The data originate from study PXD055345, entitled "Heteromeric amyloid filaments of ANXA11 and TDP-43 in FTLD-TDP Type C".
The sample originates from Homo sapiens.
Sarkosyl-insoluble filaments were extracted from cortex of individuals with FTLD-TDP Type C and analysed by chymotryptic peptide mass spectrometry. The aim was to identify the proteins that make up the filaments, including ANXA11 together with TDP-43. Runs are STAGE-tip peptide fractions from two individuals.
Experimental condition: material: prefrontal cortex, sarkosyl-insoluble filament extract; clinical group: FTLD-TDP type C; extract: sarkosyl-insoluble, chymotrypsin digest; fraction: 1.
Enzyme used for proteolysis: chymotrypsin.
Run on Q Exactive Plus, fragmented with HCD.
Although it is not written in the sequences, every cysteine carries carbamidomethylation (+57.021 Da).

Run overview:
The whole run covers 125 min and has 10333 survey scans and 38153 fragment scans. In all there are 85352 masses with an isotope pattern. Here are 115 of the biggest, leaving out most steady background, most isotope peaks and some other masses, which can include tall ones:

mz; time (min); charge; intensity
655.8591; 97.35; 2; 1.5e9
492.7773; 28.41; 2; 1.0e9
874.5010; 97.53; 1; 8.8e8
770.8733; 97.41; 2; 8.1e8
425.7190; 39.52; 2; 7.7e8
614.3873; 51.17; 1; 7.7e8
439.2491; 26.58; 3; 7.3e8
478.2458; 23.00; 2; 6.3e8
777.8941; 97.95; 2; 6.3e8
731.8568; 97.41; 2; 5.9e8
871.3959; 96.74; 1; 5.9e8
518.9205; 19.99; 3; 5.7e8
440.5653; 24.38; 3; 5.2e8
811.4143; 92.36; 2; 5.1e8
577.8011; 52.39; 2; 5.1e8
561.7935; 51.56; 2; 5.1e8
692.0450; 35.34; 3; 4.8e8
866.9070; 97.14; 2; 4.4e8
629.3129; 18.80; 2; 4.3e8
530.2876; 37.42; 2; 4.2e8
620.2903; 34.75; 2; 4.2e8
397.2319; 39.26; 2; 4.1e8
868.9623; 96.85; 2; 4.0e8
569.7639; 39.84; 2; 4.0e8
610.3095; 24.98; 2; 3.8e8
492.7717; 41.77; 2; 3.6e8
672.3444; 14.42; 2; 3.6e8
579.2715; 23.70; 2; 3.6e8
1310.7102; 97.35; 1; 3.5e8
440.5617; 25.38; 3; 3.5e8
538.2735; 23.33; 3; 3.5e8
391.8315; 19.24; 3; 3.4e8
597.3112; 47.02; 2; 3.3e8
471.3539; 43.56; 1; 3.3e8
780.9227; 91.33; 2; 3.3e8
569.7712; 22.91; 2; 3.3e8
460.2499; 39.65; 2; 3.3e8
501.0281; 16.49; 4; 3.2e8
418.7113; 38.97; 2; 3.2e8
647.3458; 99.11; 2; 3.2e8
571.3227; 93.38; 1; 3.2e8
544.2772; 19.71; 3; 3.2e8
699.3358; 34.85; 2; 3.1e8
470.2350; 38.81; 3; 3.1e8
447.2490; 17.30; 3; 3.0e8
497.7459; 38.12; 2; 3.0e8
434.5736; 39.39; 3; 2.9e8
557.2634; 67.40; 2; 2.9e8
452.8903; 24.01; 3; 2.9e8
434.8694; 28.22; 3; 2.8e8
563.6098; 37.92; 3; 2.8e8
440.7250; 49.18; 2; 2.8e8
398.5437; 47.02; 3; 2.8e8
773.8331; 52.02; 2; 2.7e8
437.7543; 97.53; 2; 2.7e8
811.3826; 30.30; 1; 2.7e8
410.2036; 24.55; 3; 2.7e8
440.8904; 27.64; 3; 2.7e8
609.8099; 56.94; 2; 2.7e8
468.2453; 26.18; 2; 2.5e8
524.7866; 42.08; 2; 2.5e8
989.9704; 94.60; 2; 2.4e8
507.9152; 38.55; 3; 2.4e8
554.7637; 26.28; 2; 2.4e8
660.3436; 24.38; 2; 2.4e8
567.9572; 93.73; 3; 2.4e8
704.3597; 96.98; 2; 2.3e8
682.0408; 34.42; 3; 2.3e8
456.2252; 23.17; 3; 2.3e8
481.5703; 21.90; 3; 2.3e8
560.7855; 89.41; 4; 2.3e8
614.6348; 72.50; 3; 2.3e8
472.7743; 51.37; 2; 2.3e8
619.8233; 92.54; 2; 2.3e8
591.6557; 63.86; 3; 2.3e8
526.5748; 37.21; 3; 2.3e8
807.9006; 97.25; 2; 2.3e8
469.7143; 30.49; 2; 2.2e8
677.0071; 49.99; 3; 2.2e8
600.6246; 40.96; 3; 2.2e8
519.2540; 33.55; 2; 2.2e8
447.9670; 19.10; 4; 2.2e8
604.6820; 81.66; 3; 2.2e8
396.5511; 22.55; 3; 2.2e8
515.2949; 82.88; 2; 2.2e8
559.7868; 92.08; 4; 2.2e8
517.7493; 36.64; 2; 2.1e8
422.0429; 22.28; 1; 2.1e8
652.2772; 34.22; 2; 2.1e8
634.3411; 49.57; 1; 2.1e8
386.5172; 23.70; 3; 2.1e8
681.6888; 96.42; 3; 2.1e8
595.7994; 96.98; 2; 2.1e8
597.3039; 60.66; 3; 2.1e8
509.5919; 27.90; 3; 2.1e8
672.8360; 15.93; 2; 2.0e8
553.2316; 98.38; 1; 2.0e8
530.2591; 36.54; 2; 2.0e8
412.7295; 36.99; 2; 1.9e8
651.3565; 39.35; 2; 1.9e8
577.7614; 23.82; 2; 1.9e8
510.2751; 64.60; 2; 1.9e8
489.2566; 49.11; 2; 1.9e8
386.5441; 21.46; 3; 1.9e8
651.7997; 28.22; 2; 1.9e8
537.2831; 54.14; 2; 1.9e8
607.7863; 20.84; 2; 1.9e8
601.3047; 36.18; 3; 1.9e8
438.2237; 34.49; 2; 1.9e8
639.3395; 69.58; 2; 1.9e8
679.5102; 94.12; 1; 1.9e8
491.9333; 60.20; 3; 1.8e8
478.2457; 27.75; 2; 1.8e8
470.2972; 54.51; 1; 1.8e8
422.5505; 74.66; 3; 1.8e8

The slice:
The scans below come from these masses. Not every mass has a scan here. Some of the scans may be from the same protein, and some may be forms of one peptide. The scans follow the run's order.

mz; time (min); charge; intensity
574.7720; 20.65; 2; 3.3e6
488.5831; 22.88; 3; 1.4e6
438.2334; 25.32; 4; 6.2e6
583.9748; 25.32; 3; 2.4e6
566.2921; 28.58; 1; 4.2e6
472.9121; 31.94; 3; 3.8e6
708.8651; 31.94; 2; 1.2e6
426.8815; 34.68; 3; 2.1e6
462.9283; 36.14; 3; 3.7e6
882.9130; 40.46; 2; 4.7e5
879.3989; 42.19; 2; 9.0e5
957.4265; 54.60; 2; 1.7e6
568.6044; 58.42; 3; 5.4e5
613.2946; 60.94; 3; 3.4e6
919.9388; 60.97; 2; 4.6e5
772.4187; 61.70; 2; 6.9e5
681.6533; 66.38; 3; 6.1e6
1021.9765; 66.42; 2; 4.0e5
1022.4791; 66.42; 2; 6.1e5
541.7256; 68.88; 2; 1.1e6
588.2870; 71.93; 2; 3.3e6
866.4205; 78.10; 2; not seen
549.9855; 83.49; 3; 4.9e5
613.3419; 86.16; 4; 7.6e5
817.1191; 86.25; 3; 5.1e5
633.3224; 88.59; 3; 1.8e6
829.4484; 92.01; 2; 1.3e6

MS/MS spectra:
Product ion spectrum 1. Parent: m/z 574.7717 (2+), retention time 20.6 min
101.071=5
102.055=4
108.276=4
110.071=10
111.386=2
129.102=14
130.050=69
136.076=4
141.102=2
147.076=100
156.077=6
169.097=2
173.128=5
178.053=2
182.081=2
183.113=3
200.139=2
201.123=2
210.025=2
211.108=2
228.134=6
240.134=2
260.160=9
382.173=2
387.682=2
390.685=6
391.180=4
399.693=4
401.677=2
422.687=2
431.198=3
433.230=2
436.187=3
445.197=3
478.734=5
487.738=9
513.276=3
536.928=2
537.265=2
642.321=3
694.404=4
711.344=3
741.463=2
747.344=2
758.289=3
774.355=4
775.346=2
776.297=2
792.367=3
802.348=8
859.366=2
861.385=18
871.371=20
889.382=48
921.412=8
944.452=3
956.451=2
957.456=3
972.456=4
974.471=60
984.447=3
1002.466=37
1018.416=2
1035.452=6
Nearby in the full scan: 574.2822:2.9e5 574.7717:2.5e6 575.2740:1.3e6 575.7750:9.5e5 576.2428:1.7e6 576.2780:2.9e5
Fragment annotation:
- y1 +Q, 147.076
- y2 +I, 260.160
- y6, 792.367
- y7 +E, 921.412
- y8 +N, 1035.452
- b2 +LN, 228.134
- b4 +ER, 513.276
- b5 +E, 642.321
- b6 +C, 802.348
- b6++, 401.677
- b7 +S, 889.382
- b7++, 445.197
- b8 +I, 1002.466
- y1-NH3, 130.050
- y6-H2O, 774.355
- y6-NH3, 775.346
- y6-H2O++, 387.682
- y8-NH3, 1018.416
- b2-NH3, 211.108
- b7-H2O, 871.371
- b7-H2O++, 436.187
- b8-H2O, 984.447
- a2, 200.139
- a7, 861.385
- a8, 974.471
- SI-CO internal, 173.128
- SI-H2O internal, 183.113
- SI internal, 201.123
- immonium Q, 101.071
- immonium E, 102.055
Candidate sequences:
#1 LNERECSIQ - 99%
Source protein: Propionyl-CoA carboxylase alpha chain, mitochondrial (PCCA, P05165)

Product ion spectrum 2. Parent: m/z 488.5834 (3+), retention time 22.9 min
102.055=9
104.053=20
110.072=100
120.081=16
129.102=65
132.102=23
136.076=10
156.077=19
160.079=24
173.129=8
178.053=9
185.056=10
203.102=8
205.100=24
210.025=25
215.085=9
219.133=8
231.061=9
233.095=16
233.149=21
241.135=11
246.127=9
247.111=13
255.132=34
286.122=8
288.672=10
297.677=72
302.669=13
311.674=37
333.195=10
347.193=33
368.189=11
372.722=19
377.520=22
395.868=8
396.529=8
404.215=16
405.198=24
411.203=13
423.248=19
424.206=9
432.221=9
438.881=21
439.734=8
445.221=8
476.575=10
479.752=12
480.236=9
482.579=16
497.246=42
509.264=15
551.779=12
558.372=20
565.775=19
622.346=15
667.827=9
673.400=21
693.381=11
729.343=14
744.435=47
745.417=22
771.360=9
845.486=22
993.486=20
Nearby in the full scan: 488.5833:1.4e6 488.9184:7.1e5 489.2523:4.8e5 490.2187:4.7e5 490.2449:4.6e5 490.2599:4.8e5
Fragment annotation:
- y1 +L, 132.102
- y2 +T, 233.149
- y7, 771.360
- b4, 509.264
- b4++, 255.132
- b5 +L, 622.346
- b5++, 311.674
- b6 +A, 693.381
- b6++, 347.193
- b7++ +N, 404.215
- b8++ +A, 439.734
- b9 +D, 993.486
- b9++, 497.246
- b10++ +H, 565.775
- b3-NH3, 405.198
- b3-NH3++, 203.102
- b4-H2O++, 246.127
- b5-H2O++, 302.669
- p-H2O+++, 482.579
- immonium H, 110.072
Candidate sequences:
#1 HRQSLANADHTTL - 99%
Source protein: Vacuolar protein sorting-associated protein 11 homolog (VPS11, Q9H270)

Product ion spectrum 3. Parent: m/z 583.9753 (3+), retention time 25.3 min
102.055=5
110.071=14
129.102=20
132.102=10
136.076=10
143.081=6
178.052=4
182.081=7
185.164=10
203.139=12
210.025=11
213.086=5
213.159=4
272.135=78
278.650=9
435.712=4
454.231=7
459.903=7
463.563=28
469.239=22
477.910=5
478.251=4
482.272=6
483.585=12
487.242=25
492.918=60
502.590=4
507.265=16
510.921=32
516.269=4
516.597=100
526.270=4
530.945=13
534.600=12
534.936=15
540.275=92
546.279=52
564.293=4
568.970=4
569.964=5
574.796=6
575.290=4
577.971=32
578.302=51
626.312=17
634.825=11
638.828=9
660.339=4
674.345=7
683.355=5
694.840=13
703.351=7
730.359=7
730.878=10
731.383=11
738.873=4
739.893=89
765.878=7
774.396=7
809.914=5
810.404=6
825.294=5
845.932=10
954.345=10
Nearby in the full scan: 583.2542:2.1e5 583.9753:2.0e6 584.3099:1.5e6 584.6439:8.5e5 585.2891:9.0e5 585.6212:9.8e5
Fragment annotation:
- y1 +L, 132.102
- y2 +A, 203.139
- y5 +HAA, 482.272
- y13++, 739.893
- b2 +RD, 272.135
- b4++ +QR, 278.650
- b7++ +QGE, 435.712
- b10++ +RLE, 634.825
- b11++ +H, 703.351
- b12++ +A, 738.873
- b13++ +A, 774.396
- b14++ +A, 809.914
- y13-NH3++, 731.383
- b10-NH3++, 626.312
- b11-NH3++, 694.840
- b12-NH3++, 730.359
- b13-NH3++, 765.878
- p-H2O+++, 577.971
- p-NH3+++, 578.302
- immonium E, 102.055
- immonium H, 110.071
Candidate sequences:
#1 RDQRQGERLEHAAAL - 99%
Source protein: GRIP1-associated protein 1 (GRIPAP1, Q4V328)

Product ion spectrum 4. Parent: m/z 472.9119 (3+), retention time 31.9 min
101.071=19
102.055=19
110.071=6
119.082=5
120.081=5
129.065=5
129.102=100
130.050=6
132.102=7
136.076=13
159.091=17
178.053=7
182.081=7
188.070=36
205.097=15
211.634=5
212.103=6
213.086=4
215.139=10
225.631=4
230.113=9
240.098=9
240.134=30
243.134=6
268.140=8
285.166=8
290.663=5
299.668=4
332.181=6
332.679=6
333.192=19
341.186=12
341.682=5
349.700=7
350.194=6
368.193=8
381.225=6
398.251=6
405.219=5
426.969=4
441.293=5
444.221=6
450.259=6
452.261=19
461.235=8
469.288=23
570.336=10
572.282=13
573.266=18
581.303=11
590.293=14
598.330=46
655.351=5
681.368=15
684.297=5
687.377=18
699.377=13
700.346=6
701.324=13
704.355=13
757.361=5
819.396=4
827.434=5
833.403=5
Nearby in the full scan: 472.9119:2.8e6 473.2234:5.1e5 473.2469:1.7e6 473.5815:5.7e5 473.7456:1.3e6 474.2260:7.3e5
Fragment annotation:
- y1 +W, 205.097
- y2 +K, 333.192
- y4 +QE, 590.293
- y6 +TQ, 819.396
- b2 +QR, 285.166
- b3 +L, 398.251
- b4 +A, 469.288
- b5 +E, 598.330
- b5++, 299.668
- b6 +T, 699.377
- b6++, 350.194
- b7 +Q, 827.434
- y3-H2O, 444.221
- y4-H2O, 572.282
- y4-NH3, 573.266
- y5-H2O, 700.346
- y5-NH3, 701.324
- b2-NH3, 268.140
- b3-NH3, 381.225
- b4-NH3, 452.261
- b5-NH3, 581.303
- b5-H2O++, 290.663
- b6-H2O, 681.368
- b6-H2O++, 341.186
- b6-NH3++, 341.682
- b7-H2O++, 405.219
- a1, 101.071
- a4, 441.293
- a5, 570.336
- TQ-H2O internal, 212.103
- TQ internal, 230.113
- immonium E, 102.055
- immonium W, 159.091
Candidate sequences:
#1 QRLAETQQEKW - 99%
Source protein: GRIP1-associated protein 1 (GRIPAP1, Q4V328)

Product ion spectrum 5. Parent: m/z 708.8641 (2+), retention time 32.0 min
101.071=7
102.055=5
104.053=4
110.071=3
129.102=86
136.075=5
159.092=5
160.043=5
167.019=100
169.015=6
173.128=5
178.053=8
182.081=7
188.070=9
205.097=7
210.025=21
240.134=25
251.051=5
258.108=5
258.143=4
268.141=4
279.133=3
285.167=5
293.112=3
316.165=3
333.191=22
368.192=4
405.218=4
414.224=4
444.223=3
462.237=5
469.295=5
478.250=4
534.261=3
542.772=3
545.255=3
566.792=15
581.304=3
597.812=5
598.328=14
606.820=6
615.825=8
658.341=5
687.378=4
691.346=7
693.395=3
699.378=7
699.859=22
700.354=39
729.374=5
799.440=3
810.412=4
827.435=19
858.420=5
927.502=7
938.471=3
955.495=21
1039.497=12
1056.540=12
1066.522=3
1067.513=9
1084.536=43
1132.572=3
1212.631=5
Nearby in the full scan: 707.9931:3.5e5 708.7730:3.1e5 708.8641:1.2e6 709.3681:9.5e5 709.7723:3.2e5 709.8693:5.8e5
The same neutral mass as scan 4, at another charge and at about the same time. Recurring here: that scan's b2, b5, b6, b7, y1 and y2.
Fragment annotation:
- y1 +W, 205.097
- y2 +K, 333.191
- y3 +E, 462.237
- y9, 1132.572
- b2 +QR, 285.167
- b5 +LAE, 598.328
- b6 +T, 699.378
- b7 +Q, 827.435
- b7++, 414.224
- b8 +Q, 955.495
- b8++, 478.250
- b9 +E, 1084.536
- b9++, 542.772
- b10 +K, 1212.631
- b10++, 606.820
- y2-NH3, 316.165
- y3-H2O, 444.223
- b2-NH3, 268.141
- b5-NH3, 581.304
- b7-NH3, 810.412
- b7-H2O++, 405.218
- b8-NH3, 938.471
- b9-H2O, 1066.522
- b9-NH3, 1067.513
- b9-NH3++, 534.261
- b10-H2O++, 597.812
- a1, 101.071
- a7, 799.440
- a8, 927.502
- a9, 1056.540
- p-H2O++, 699.859
- p-NH3++, 700.354
- EK-H2O internal, 240.134
- QE internal, 258.108
- EK internal, 258.143
- immonium E, 102.055
- immonium W, 159.092
Candidate sequences:
#1 QRLAETQQEKW - 99%
Source protein: GRIP1-associated protein 1 (GRIPAP1, Q4V328)

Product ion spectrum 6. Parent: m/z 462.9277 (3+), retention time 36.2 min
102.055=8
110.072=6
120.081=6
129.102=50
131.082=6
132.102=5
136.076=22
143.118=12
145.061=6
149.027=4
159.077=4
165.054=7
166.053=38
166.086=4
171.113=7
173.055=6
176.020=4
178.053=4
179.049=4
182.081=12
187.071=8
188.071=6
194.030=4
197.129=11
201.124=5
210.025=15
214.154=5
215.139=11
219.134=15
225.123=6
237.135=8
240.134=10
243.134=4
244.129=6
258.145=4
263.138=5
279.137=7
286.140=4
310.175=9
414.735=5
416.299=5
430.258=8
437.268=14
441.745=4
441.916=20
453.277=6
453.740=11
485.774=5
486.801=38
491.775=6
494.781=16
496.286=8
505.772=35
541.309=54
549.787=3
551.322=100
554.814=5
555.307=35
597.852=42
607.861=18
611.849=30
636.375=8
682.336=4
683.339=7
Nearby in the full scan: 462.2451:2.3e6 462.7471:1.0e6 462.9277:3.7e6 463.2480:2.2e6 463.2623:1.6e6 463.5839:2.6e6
Fragment annotation:
- y1 +L, 132.102
- y3 +KR, 416.299
- y7++, 437.268
- y8++ +V, 486.801
- y9++ +E, 551.322
- y10++ +L, 607.861
- y11++ +G, 636.375
- b2 +DG, 173.055
- b3 +L, 286.140
- a2, 145.061
- a3, 258.145
- immonium E, 102.055
Candidate sequences:
#1 DGLEVTAREKRL - 99%
Source protein: Striatin-interacting protein 1 (STRIP1, Q5VSL9)

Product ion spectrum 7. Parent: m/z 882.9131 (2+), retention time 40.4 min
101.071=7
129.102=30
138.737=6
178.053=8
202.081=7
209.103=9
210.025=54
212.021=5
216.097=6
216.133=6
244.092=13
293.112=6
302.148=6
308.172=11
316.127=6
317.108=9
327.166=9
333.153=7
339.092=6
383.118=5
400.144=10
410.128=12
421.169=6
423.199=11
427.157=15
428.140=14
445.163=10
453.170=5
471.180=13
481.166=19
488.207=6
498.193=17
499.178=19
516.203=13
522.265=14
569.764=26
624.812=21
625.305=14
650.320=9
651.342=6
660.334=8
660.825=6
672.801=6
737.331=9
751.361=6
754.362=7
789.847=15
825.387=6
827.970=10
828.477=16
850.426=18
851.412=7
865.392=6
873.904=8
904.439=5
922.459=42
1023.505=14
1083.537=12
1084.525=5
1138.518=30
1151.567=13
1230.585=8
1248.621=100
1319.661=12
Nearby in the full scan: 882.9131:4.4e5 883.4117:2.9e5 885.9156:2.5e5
Fragment annotation:
- y8, 754.362
- y10 +PA, 922.459
- y11 +T, 1023.505
- y13 +GA, 1151.567
- y14 +P, 1248.621
- y14++, 624.812
- y15 +A, 1319.661
- y15++, 660.334
- b2 +SN, 202.081
- b3 +D, 317.108
- b5 +GA, 445.163
- b6 +A, 516.203
- y7-NH3, 650.320
- y10-H2O, 904.439
- b5-H2O, 427.157
- b5-NH3, 428.140
- b6-H2O, 498.193
- b6-NH3, 499.178
- a6, 488.207
- p-NH3++, 873.904
- ASG internal, 216.097
- SK internal, 216.133
- DGA internal, 244.092
- PGAT internal, 327.166
Candidate sequences:
#1 SNDGAAPGATPASGSAASKF via the M+1 peak - 90%
Source protein: Vacuolar protein sorting-associated protein 11 homolog (VPS11, Q9H270)

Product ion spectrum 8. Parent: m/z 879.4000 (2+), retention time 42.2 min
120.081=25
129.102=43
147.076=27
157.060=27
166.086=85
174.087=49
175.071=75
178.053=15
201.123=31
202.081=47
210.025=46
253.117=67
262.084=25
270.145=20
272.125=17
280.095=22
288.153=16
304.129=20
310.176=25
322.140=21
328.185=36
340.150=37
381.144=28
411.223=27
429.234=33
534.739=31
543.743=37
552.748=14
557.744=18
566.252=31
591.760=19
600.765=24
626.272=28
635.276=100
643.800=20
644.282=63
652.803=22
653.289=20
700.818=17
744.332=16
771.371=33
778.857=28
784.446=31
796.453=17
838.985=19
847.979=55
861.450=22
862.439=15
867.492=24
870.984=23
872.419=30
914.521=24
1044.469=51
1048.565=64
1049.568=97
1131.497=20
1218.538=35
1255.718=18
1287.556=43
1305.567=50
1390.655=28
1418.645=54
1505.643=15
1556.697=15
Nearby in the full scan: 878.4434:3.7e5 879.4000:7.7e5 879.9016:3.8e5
Fragment annotation:
- y1 +F, 166.086
- y2 +S, 253.117
- y3 +S, 340.150
- y15++, 778.857
- b2 +NS, 202.081
- b7, 771.371
- b8 +T, 872.419
- b10 +GD, 1044.469
- b11 +S, 1131.497
- b11++, 566.252
- b12 +S, 1218.538
- b13 +S, 1305.567
- b13++, 653.289
- b14 +I, 1418.645
- y3-H2O, 322.140
- b11-NH3++, 557.744
- b12-H2O++, 600.765
- b13-H2O, 1287.556
- b13-H2O++, 644.282
- b14-H2O++, 700.818
- b15-H2O++, 744.332
- a2, 174.087
- a14, 1390.655
- SS-CO internal, 147.076
- SS-H2O internal, 157.060
- SS internal, 175.071
- SI internal, 201.123
- SSI-H2O internal, 270.145
- SPS internal, 272.125
- SSI internal, 288.153
- immonium F, 120.081
Candidate sequences:
#1 NSPSRTQTGDSSSISSF - 99%
Source protein: GRIP1-associated protein 1 (GRIPAP1, Q4V328)

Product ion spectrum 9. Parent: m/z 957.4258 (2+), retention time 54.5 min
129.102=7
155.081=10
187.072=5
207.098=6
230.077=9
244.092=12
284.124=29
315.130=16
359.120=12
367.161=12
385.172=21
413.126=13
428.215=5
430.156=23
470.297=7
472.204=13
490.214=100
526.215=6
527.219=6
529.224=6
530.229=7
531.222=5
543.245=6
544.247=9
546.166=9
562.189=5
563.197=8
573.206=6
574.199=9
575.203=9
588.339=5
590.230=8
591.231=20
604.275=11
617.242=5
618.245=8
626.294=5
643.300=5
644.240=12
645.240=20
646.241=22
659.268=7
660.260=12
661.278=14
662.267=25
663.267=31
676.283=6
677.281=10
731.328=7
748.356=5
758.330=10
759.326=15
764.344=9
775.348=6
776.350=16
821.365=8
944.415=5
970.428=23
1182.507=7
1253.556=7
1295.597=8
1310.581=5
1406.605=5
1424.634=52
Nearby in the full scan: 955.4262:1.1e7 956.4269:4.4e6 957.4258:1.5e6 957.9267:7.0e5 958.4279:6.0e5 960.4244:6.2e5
Fragment annotation:
- y2 +TS, 207.098
- y5 +PGE, 490.214
- y9, 944.415
- y12 +PPD, 1253.556
- y13 +G, 1310.581
- b5, 604.275
- b9, 970.428
- b11 +PD, 1182.507
- b12 +L, 1295.597
- b13 +E, 1424.634
- y5-H2O, 472.204
- EPG internal, 284.124
- GPPD internal, 367.161
- PGET internal, 385.172
Candidate sequences:
#1 SKECVGPPDPDLEPGETS - 90%
Source protein: GRIP1-associated protein 1 (GRIPAP1, Q4V328)

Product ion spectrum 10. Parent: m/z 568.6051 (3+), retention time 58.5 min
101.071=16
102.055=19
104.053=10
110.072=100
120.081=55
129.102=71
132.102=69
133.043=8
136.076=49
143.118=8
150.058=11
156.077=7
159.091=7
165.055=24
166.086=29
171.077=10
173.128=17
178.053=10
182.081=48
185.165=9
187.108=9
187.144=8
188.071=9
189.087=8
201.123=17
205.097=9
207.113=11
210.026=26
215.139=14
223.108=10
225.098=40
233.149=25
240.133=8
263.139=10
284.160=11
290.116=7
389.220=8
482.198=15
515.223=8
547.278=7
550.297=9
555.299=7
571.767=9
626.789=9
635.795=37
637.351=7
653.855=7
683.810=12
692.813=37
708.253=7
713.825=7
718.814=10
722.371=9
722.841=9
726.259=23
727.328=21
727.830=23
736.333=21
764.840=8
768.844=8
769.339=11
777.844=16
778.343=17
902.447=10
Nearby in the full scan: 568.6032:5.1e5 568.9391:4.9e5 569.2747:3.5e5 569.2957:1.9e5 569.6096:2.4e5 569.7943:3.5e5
Fragment annotation:
- y1 +L, 132.102
- y2 +T, 233.149
- y9++, 547.278
- b2 +HS, 225.098
- b4 +QE, 482.198
- b6 +ED, 726.259
- b8++ +FR, 515.223
- b9++ +L, 571.767
- b10++ +Q, 635.795
- b11++ +N, 692.813
- b12++ +S, 736.333
- y2-H2O, 215.139
- b6-H2O, 708.253
- b10-H2O++, 626.789
- b11-H2O++, 683.810
- b12-H2O++, 727.328
- b13-H2O++, 777.844
- b13-NH3++, 778.343
- ST-H2O internal, 171.077
- ST internal, 189.087
- immonium Q, 101.071
- immonium E, 102.055
- immonium H, 110.072
- immonium F, 120.081
- b12-H2O++ iso1, 727.830
Candidate sequences:
#1 HSQEEDFRLQNSTL - 99%
Source protein: GRIP1-associated protein 1 (GRIPAP1, Q4V328)

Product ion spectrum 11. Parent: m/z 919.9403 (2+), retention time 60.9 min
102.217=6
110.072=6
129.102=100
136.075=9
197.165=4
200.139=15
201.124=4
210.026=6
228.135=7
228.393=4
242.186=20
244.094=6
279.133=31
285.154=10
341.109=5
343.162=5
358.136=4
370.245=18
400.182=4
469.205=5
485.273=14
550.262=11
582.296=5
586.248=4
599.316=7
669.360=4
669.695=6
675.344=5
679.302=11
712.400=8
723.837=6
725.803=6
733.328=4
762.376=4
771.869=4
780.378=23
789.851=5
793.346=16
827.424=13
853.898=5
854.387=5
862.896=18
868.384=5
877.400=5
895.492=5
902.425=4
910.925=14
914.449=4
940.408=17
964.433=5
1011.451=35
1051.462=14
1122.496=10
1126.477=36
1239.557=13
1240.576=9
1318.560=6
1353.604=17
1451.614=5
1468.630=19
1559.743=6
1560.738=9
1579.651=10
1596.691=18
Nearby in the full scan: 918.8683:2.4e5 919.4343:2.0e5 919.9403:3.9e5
Fragment annotation:
- y2 +PY, 279.133
- y4 +RD, 550.262
- y5 +E, 679.302
- y6 +N, 793.346
- y7 +F, 940.408
- y8 +A, 1011.451
- y9 +D, 1126.477
- y10 +L, 1239.557
- y11 +N, 1353.604
- y12 +D, 1468.630
- y13 +Q, 1596.691
- y14++ +K, 862.896
- b2 +IK, 242.186
- b3 +Q, 370.245
- b4 +D, 485.273
- b5 +N, 599.316
- b6 +L, 712.400
- b7 +D, 827.424
- b13, 1559.743
- b13++, 780.378
- y12-NH3, 1451.614
- y13-NH3, 1579.651
- y13-H2O++, 789.851
- y14-H2O++, 853.898
- y14-NH3++, 854.387
- p-NH3++, 910.925
- NL-CO internal, 200.139
- NL internal, 228.135
- QD internal, 244.094
- DNL internal, 343.162
- QDN internal, 358.136
- immonium Y, 136.075
- b13 iso1, 1560.738
Candidate sequences:
#1 IKQDNLDAFNERDPY via the M+1 peak - 99%
Source protein: Striatin-interacting protein 1 (STRIP1, Q5VSL9)

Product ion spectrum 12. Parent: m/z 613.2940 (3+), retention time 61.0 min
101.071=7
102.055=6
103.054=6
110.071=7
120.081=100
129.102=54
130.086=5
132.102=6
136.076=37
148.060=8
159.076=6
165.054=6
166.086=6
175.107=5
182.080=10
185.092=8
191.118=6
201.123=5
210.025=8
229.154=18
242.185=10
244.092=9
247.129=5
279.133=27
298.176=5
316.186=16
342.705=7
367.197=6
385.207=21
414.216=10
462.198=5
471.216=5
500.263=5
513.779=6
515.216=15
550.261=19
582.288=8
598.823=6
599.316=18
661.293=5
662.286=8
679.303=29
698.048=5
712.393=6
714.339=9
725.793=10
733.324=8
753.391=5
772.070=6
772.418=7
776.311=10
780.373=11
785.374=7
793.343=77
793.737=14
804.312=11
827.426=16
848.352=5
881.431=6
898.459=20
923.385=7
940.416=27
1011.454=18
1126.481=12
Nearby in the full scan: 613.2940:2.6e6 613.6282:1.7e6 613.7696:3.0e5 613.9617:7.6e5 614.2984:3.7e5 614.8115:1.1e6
Fragment annotation:
- y1 +Y, 182.080
- y2 +P, 279.133
- y4 +RD, 550.261
- y5 +E, 679.303
- y6 +N, 793.343
- y7 +F, 940.416
- y8 +A, 1011.454
- y9 +D, 1126.481
- b2 +IK, 242.185
- b5 +QDN, 599.316
- b6 +L, 712.393
- b7 +D, 827.426
- b7++, 414.216
- b8 +A, 898.459
- b13++, 780.373
- y5-H2O, 661.293
- y5-NH3, 662.286
- y6-NH3, 776.311
- y7-NH3, 923.385
- y7-NH3++, 462.198
- b5-NH3, 582.288
- b8-NH3, 881.431
- b12-NH3++, 714.339
- QD internal, 244.092
- QDNL internal, 471.216
- NERD internal, 515.216
- immonium Q, 101.071
- immonium E, 102.055
- immonium F, 120.081
- immonium Y, 136.076
Candidate sequences:
#1 IKQDNLDAFNERDPY - 98%
Source protein: Striatin-interacting protein 1 (STRIP1, Q5VSL9)

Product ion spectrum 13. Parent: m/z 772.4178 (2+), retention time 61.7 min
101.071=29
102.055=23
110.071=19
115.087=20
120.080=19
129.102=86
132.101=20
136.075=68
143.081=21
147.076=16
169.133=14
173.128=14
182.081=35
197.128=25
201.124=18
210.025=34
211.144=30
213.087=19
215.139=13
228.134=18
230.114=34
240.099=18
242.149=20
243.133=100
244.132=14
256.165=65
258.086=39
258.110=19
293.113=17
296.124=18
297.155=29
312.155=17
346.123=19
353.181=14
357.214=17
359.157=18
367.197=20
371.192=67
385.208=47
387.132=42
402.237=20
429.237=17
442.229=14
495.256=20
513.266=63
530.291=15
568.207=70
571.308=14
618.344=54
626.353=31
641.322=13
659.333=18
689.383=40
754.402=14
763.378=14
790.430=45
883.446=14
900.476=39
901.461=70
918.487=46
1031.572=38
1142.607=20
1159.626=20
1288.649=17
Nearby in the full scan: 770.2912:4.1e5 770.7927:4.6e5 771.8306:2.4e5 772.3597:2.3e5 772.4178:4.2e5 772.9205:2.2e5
Fragment annotation:
- y1 +L, 132.101
- y5, 618.344
- y6 +A, 689.383
- y7 +T, 790.430
- y8 +Q, 918.487
- y9 +I, 1031.572
- y10 +Q, 1159.626
- b2 +AA, 143.081
- b3 +L, 256.165
- b4 +E, 385.208
- b5 +Q, 513.266
- b6 +I, 626.353
- b7 +Q, 754.402
- y2-H2O, 243.133
- y3-H2O, 371.192
- y8-H2O, 900.476
- y8-NH3, 901.461
- y10-NH3, 1142.607
- y10-H2O++, 571.308
- b4-H2O, 367.197
- b5-H2O, 495.256
- a2, 115.087
- a4, 357.214
- QT internal, 230.114
- EQ-H2O internal, 240.099
- QI internal, 242.149
- EQ internal, 258.110
- TQE internal, 359.157
- TAKT internal, 402.237
- ALEQ internal, 442.229
- immonium Q, 101.071
- immonium E, 102.055
Candidate sequences:
#1 AALEQIQTAKTQEL - 99%
Source protein: GRIP1-associated protein 1 (GRIPAP1, Q4V328)

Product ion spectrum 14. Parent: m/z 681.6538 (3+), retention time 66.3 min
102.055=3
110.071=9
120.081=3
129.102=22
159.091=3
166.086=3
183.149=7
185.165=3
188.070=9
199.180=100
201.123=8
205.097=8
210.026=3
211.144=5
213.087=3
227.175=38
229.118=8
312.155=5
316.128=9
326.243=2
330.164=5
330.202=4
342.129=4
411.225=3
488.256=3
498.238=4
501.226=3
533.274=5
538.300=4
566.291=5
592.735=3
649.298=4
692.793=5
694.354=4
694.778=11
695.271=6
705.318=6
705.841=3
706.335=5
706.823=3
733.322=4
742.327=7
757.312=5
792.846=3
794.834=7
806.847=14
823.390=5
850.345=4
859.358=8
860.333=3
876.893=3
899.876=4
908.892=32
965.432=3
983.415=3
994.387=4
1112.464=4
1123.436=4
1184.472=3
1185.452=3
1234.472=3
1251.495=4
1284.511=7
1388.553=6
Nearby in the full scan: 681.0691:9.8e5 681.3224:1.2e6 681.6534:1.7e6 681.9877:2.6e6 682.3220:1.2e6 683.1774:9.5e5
Fragment annotation:
- y1 +W, 205.097
- y4 +KAE, 533.274
- y6 +GD, 705.318
- y8 +CE, 994.387
- y9 +E, 1123.436
- y10 +Q, 1251.495
- y11 +H, 1388.553
- y11++, 694.778
- y13++ +TV, 794.834
- y14++ +E, 859.358
- y15++ +V, 908.892
- y16++ +I, 965.432
- b2 +LI, 227.175
- b3 +V, 326.243
- y2-H2O, 316.128
- y10-NH3, 1234.472
- y14-H2O++, 850.345
- y15-H2O++, 899.876
- a2, 199.180
- TV internal, 201.123
- VE internal, 229.118
- VET-H2O internal, 312.155
- VET internal, 330.164
- immonium E, 102.055
- immonium H, 110.071
- immonium W, 159.091
Candidate sequences:
#1 LIVETVHQECEGDKAEW - 99%
Source protein: Striatin-interacting protein 1 (STRIP1, Q5VSL9)

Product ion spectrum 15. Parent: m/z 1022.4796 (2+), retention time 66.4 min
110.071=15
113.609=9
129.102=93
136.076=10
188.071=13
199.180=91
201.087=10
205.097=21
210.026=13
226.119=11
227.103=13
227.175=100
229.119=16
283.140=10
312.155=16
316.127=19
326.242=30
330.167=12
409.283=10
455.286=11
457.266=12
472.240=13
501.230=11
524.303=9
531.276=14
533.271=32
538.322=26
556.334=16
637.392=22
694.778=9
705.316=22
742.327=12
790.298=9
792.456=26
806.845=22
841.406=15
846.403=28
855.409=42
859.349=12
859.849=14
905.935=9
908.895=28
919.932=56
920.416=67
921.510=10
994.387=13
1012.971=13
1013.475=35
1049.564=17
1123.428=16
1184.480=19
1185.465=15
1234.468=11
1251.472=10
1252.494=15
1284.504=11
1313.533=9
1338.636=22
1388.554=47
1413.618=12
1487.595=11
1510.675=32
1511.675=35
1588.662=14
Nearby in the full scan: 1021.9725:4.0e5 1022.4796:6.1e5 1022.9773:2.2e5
Fragment annotation:
- y1 +W, 205.097
- y4 +KAE, 533.271
- y6 +GD, 705.316
- y8 +CE, 994.387
- y9 +E, 1123.428
- y10 +Q, 1251.472
- y11 +H, 1388.554
- y11++, 694.778
- y12 +V, 1487.595
- y13 +T, 1588.662
- y14++ +E, 859.349
- y15++ +V, 908.895
- b2 +LI, 227.175
- b3 +V, 326.242
- b4 +E, 455.286
- b5 +T, 556.334
- b7 +VH, 792.456
- b9 +QE, 1049.564
- b11 +CE, 1338.636
- b13 +GD, 1510.675
- b15++ +KA, 855.409
- b16++ +E, 919.932
- y2-H2O, 316.127
- y10-NH3, 1234.468
- b5-H2O, 538.322
- b6-H2O, 637.392
- b15-H2O++, 846.403
- a2, 199.180
- p-H2O++, 1012.971
- p-NH3++, 1013.475
- AE internal, 201.087
- VE internal, 229.119
- VET-H2O internal, 312.155
- VET internal, 330.167
- immonium H, 110.071
- y14++ iso1, 859.849
- b13 iso1, 1511.675
Candidate sequences:
#1 LIVETVHQECEGDKAEW via the M+1 peak - 99%
Source protein: Striatin-interacting protein 1 (STRIP1, Q5VSL9)

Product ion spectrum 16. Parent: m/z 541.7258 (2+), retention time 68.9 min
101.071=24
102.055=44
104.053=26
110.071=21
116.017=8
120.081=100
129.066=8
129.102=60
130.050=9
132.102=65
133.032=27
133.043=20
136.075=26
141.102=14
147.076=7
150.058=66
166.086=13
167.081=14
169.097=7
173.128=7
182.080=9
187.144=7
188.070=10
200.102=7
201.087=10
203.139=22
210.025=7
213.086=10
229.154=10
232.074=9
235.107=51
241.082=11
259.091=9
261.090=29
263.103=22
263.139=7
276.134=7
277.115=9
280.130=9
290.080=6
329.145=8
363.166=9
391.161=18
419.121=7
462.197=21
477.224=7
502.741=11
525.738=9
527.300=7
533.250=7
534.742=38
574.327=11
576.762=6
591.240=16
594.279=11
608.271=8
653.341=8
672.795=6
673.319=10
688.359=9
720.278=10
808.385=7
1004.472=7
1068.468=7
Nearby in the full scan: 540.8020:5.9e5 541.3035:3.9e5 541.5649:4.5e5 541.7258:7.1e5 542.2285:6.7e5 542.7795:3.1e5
Fragment annotation:
- y1 +L, 132.102
- y2 +A, 203.139
- y3 +C, 363.166
- b2 +DF, 263.103
- b3 +Q, 391.161
- b4 +A, 462.197
- b5 +E, 591.240
- b6 +E, 720.278
- a2, 235.107
- QAE internal, 329.145
- EEC internal, 419.121
- immonium Q, 101.071
- immonium E, 102.055
- immonium F, 120.081
- immonium C(cam), 133.043
Candidate sequences:
#1 DFQAEECAL - 99%
Source protein: Striatin-interacting protein 1 (STRIP1, Q5VSL9)

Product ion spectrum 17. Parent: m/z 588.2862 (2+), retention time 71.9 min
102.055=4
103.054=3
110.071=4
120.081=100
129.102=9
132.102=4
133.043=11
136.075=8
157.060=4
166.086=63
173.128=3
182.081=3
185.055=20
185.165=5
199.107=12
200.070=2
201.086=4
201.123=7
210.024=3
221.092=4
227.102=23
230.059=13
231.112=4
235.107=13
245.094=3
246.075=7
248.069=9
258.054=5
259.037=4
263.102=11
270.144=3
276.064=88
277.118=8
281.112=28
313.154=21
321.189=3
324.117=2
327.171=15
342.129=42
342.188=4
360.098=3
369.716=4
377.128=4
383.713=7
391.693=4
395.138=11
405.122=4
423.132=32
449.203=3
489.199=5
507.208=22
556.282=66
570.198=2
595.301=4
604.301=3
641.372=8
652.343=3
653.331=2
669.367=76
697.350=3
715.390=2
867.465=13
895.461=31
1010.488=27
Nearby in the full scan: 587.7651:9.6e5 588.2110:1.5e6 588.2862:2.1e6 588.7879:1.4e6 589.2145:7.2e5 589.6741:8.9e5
Fragment annotation:
- y1 +F, 166.086
- y2 +D, 281.112
- y4 +PE, 507.208
- b3 +GQR, 342.188
- b5 +VD, 556.282
- b6 +L, 669.367
- b7++ +P, 383.713
- b8 +E, 895.461
- b9 +D, 1010.488
- y2-H2O, 263.102
- y4-H2O, 489.199
- b6-NH3, 652.343
- a6, 641.372
- a8, 867.465
- PE-CO internal, 199.107
- PE internal, 227.102
- PED-H2O internal, 324.117
- PED internal, 342.129
- immonium E, 102.055
- immonium F, 120.081
Candidate sequences:
#1 GQRVDLPEDF - 99%
Source protein: Striatin-interacting protein 1 (STRIP1, Q5VSL9)

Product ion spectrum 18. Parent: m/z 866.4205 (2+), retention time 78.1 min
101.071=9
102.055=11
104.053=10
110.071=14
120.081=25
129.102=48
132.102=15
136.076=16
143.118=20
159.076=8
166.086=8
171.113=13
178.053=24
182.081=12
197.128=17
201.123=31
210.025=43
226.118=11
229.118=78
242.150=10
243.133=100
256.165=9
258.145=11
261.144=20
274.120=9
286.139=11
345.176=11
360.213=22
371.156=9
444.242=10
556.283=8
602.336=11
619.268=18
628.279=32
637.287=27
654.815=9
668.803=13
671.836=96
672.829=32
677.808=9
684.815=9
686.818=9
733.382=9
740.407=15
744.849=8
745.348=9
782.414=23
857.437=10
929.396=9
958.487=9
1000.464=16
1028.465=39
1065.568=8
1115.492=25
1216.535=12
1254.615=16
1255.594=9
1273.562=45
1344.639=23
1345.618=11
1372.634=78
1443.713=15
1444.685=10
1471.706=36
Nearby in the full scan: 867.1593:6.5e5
Fragment annotation:
- y1 +L, 132.102
- y2 +E, 261.144
- y3 +V, 360.213
- b2 +GI, 171.113
- b3 +D, 286.139
- b8, 929.396
- b9 +V, 1028.465
- b10 +S, 1115.492
- b11 +T, 1216.535
- b12 +G, 1273.562
- b12++, 637.287
- b13 +V, 1372.634
- b13++, 686.818
- b14 +V, 1471.706
- y2-H2O, 243.133
- b12-H2O++, 628.279
- b13-H2O++, 677.808
- a2, 143.118
- a3, 258.145
- a9, 1000.464
- a13, 1344.639
- a14, 1443.713
- GVV internal, 256.165
- VSTG internal, 345.176
- immonium E, 102.055
Candidate sequences:
#1 GIDEDERNVSTGVVEL - 99%
Source protein: Synaptotagmin-12 (SYT12, Q8IV01)

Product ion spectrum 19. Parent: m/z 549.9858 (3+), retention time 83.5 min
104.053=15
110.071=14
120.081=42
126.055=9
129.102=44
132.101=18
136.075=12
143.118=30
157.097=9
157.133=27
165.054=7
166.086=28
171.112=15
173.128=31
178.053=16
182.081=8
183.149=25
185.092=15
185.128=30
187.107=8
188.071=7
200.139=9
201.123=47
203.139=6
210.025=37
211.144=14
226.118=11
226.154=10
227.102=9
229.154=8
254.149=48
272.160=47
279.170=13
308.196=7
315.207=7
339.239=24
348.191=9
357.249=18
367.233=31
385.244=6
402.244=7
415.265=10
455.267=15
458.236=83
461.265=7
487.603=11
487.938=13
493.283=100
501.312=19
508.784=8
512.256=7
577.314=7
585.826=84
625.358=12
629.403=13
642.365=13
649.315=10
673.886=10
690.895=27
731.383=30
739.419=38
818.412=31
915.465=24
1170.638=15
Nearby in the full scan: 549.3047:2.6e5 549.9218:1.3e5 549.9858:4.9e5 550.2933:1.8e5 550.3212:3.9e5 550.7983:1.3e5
Fragment annotation:
- y3 +IRN, 402.244
- y4 +V, 501.312
- y5 +K, 629.403
- y5++, 315.207
- y7++ +SI, 415.265
- y10 +PED, 1170.638
- y10++, 585.826
- y11++ +L, 642.365
- y12++ +P, 690.895
- y13++ +P, 739.419
- y13+++, 493.283
- b2 +GL, 171.112
- y10-NH3++, 577.314
- a2, 143.118
- LPP internal, 308.196
- PPLPED internal, 649.315
Candidate sequences:
#1 GLPPLPEDSIKVIRN - 99%
Source protein: Striatin-interacting protein 1 (STRIP1, Q5VSL9)

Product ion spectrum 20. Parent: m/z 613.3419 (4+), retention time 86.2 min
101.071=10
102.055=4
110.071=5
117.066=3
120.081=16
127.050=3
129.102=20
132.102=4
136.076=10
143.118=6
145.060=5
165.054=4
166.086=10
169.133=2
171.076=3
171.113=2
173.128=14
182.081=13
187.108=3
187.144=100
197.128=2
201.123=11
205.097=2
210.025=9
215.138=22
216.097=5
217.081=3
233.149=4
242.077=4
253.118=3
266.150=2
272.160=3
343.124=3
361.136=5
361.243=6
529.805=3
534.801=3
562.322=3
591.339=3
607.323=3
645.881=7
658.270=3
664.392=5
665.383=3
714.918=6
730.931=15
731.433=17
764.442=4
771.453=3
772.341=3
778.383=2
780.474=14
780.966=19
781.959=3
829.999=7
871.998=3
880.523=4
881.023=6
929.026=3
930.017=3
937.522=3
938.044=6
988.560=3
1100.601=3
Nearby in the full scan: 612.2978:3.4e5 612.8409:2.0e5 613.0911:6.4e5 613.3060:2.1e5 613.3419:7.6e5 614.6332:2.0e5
Fragment annotation:
- y1 +L, 132.102
- y2 +T, 233.149
- y3 +K, 361.243
- y11++, 645.881
- y13++ +GL, 730.931
- y15++ +VV, 829.999
- y16++ +T, 880.523
- b2 +TL, 215.138
- b3 +G, 272.160
- y14-H2O++, 771.453
- y17-NH3++, 929.026
- b2-H2O, 197.128
- b8-H2O, 772.341
- a2, 187.144
- GS-CO internal, 117.066
- GS-H2O internal, 127.050
- LG-CO internal, 143.118
- GS internal, 145.060
- LG internal, 171.113
- TV-CO internal, 173.128
- TV internal, 201.123
- TN internal, 216.097
- DT internal, 217.081
- GSDT internal, 361.136
- immonium E, 102.055
- immonium H, 110.071
- y13++ iso1, 731.433
- y16++ iso1, 881.023
Candidate sequences:
#1 TLGSDTNTVVGLPRPIHESIKTL via the M+2 peak - 75%
#2 TLGSDTN(+0.98)TVVGLPRPIHESIKTL via the M+1 peak - 10%
Source protein: Striatin-interacting protein 1 (STRIP1, Q5VSL9)

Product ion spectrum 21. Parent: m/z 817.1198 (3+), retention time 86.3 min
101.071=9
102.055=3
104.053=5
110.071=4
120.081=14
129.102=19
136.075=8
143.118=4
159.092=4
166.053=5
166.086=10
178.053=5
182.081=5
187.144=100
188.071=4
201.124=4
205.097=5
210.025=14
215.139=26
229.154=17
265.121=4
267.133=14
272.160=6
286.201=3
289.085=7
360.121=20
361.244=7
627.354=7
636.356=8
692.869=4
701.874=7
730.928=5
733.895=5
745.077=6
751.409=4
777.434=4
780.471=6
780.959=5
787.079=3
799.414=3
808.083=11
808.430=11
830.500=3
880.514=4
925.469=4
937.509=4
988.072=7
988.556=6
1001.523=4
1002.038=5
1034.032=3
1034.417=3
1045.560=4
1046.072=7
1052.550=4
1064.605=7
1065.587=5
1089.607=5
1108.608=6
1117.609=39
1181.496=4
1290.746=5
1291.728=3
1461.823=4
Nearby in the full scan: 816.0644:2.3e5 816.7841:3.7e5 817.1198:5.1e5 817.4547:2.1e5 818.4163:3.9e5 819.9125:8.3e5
Fragment annotation:
- y3 +KTL, 361.244
- y11, 1290.746
- y13++ +GL, 730.928
- y14++ +V, 780.471
- y16++ +TV, 880.514
- y18++ +TN, 988.072
- y21++ +GSD, 1117.609
- b2 +TL, 215.139
- b3 +G, 272.160
- b21++, 1108.608
- y4-NH3++, 229.154
- a2, 187.144
- TV internal, 201.124
- immonium E, 102.055
- immonium H, 110.071
Candidate sequences:
#1 TLGSDTNTVVGLPRPIHESIKTL via the M+1 peak - 90%
Source protein: Striatin-interacting protein 1 (STRIP1, Q5VSL9)

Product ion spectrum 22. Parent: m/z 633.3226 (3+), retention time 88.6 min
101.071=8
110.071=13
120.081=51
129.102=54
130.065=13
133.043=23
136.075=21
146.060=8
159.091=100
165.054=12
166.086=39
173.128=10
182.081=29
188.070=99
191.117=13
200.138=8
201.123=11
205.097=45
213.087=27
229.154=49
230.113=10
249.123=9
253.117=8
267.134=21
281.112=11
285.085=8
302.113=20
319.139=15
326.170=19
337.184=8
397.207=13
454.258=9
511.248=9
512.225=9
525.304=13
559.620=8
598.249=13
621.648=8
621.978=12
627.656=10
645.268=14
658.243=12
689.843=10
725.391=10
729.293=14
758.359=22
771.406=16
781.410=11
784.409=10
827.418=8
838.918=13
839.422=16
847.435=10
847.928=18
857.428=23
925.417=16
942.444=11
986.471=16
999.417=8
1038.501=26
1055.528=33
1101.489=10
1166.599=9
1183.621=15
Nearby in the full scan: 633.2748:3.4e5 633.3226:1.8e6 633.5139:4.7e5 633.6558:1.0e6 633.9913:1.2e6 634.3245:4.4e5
Fragment annotation:
- y1 +W, 205.097
- y2 +N, 319.139
- b8, 942.444
- b9 +I, 1055.528
- b10 +K, 1183.621
- b15++, 847.435
- y2-NH3, 302.113
- b6-NH3, 729.293
- b8-NH3, 925.417
- b9-NH3, 1038.501
- b10-NH3, 1166.599
- b12-NH3++, 689.843
- b14-H2O++, 781.410
- b15-NH3++, 838.918
- a1, 101.071
- a2, 230.113
- PDI internal, 326.170
- PDIA internal, 397.207
- PDIAN internal, 511.248
- immonium W, 159.091
- b15-NH3++ iso1, 839.422
Candidate sequences:
#1 QENSRMPVIKPDIANW - 90%
Source protein: Propionyl-CoA carboxylase alpha chain, mitochondrial (PCCA, P05165)

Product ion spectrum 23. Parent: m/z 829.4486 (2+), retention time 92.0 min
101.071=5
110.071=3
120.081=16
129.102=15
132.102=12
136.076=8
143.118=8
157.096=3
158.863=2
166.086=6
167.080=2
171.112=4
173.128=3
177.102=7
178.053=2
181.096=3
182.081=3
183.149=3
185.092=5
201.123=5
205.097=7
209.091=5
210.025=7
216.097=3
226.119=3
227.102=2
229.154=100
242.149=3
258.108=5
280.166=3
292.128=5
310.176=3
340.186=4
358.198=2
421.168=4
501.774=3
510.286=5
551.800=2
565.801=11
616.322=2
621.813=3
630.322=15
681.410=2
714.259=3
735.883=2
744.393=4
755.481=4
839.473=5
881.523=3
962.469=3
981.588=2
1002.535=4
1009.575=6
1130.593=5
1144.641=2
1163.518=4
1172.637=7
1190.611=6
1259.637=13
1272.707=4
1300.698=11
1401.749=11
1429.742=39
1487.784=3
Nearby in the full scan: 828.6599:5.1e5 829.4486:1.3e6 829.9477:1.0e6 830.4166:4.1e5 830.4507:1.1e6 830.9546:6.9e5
Fragment annotation:
- y1 +L, 132.102
- y2 +P, 229.154
- y3 +E, 358.198
- y10, 1190.611
- y13 +PSI, 1487.784
- y13++, 744.393
- b2 +GL, 171.112
- b7, 681.410
- b9 +LS, 881.523
- b10 +Q, 1009.575
- b11 +Y, 1172.637
- b12 +Q, 1300.698
- b13 +E, 1429.742
- y3-H2O, 340.186
- y13-NH3++, 735.883
- a2, 143.118
- a10, 981.588
- a11, 1144.641
- a12, 1272.707
- a13, 1401.749
- PS-CO internal, 157.096
- PS-H2O internal, 167.080
- SI-CO internal, 173.128
- PS internal, 185.092
- SI internal, 201.123
- EP-H2O internal, 209.091
- SQ internal, 216.097
- EP internal, 227.102
- QE internal, 258.108
- QY internal, 292.128
- YQE internal, 421.168
- immonium Q, 101.071
- immonium Y, 136.076
Candidate sequences:
#1 GLPSIGRLSQYQEPL - 99%
Source protein: Propionyl-CoA carboxylase alpha chain, mitochondrial (PCCA, P05165)

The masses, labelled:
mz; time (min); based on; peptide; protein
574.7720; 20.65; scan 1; LNERECSIQ; PCCA
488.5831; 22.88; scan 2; HRQSLANADHTTL; VPS11
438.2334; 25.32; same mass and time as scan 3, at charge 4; RDQRQGERLEHAAAL; GRIPAP1
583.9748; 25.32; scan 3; RDQRQGERLEHAAAL; GRIPAP1
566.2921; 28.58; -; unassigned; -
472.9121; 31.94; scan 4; QRLAETQQEKW; GRIPAP1
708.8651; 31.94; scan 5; QRLAETQQEKW; GRIPAP1
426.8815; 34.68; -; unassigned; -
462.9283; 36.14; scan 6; DGLEVTAREKRL; STRIP1
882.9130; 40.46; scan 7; SNDGAAPGATPASGSAASKF via the M+1 peak; VPS11
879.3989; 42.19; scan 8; NSPSRTQTGDSSSISSF; GRIPAP1
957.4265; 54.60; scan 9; SKECVGPPDPDLEPGETS; GRIPAP1
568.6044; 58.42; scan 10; HSQEEDFRLQNSTL; GRIPAP1
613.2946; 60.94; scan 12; IKQDNLDAFNERDPY; STRIP1
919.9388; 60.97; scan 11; IKQDNLDAFNERDPY via the M+1 peak; STRIP1
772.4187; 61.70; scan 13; AALEQIQTAKTQEL; GRIPAP1
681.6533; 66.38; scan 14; LIVETVHQECEGDKAEW; STRIP1
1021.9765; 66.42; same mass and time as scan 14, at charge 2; LIVETVHQECEGDKAEW; STRIP1
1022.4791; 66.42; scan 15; LIVETVHQECEGDKAEW via the M+1 peak; STRIP1
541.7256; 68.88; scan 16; DFQAEECAL; STRIP1
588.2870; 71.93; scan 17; GQRVDLPEDF; STRIP1
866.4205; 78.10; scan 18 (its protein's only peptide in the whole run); GIDEDERNVSTGVVEL; SYT12 (rests on one peptide)
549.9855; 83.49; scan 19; GLPPLPEDSIKVIRN; STRIP1
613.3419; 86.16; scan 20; TLGSDTNTVVGLPRPIHESIKTL via the M+2 peak (uncertain); STRIP1
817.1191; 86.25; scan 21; TLGSDTNTVVGLPRPIHESIKTL via the M+1 peak; STRIP1
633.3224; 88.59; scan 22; QENSRMPVIKPDIANW; PCCA
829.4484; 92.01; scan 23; GLPSIGRLSQYQEPL; PCCA

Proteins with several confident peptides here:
- Scans 1, 22 and 23: 3 peptides of Propionyl-CoA carboxylase alpha chain, mitochondrial (PCCA, P05165). These scans cover residues 285-293, 410-424 and 544-559 of its 728 residues.
- Scans 2 and 7: 2 peptides of Vacuolar protein sorting-associated protein 11 homolog (VPS11, Q9H270). These scans cover residues 23-42 and 444-456 of its 941 residues.
- Scans 3, 4, 5, 8, 9, 10 and 13: 6 peptides of GRIP1-associated protein 1 (GRIPAP1, Q4V328). These scans cover residues 83-96, 296-310, 343-356, 654-670, 713-723 and 824-841 of its 841 residues.
- Scans 6, 11, 12, 14, 15, 16, 17, 19, 20 and 21: 7 peptides of Striatin-interacting protein 1 (STRIP1, Q5VSL9). These scans cover residues 131-142, 225-241, 316-330, 359-373, 448-470, 763-771 and 804-813 of its 837 residues.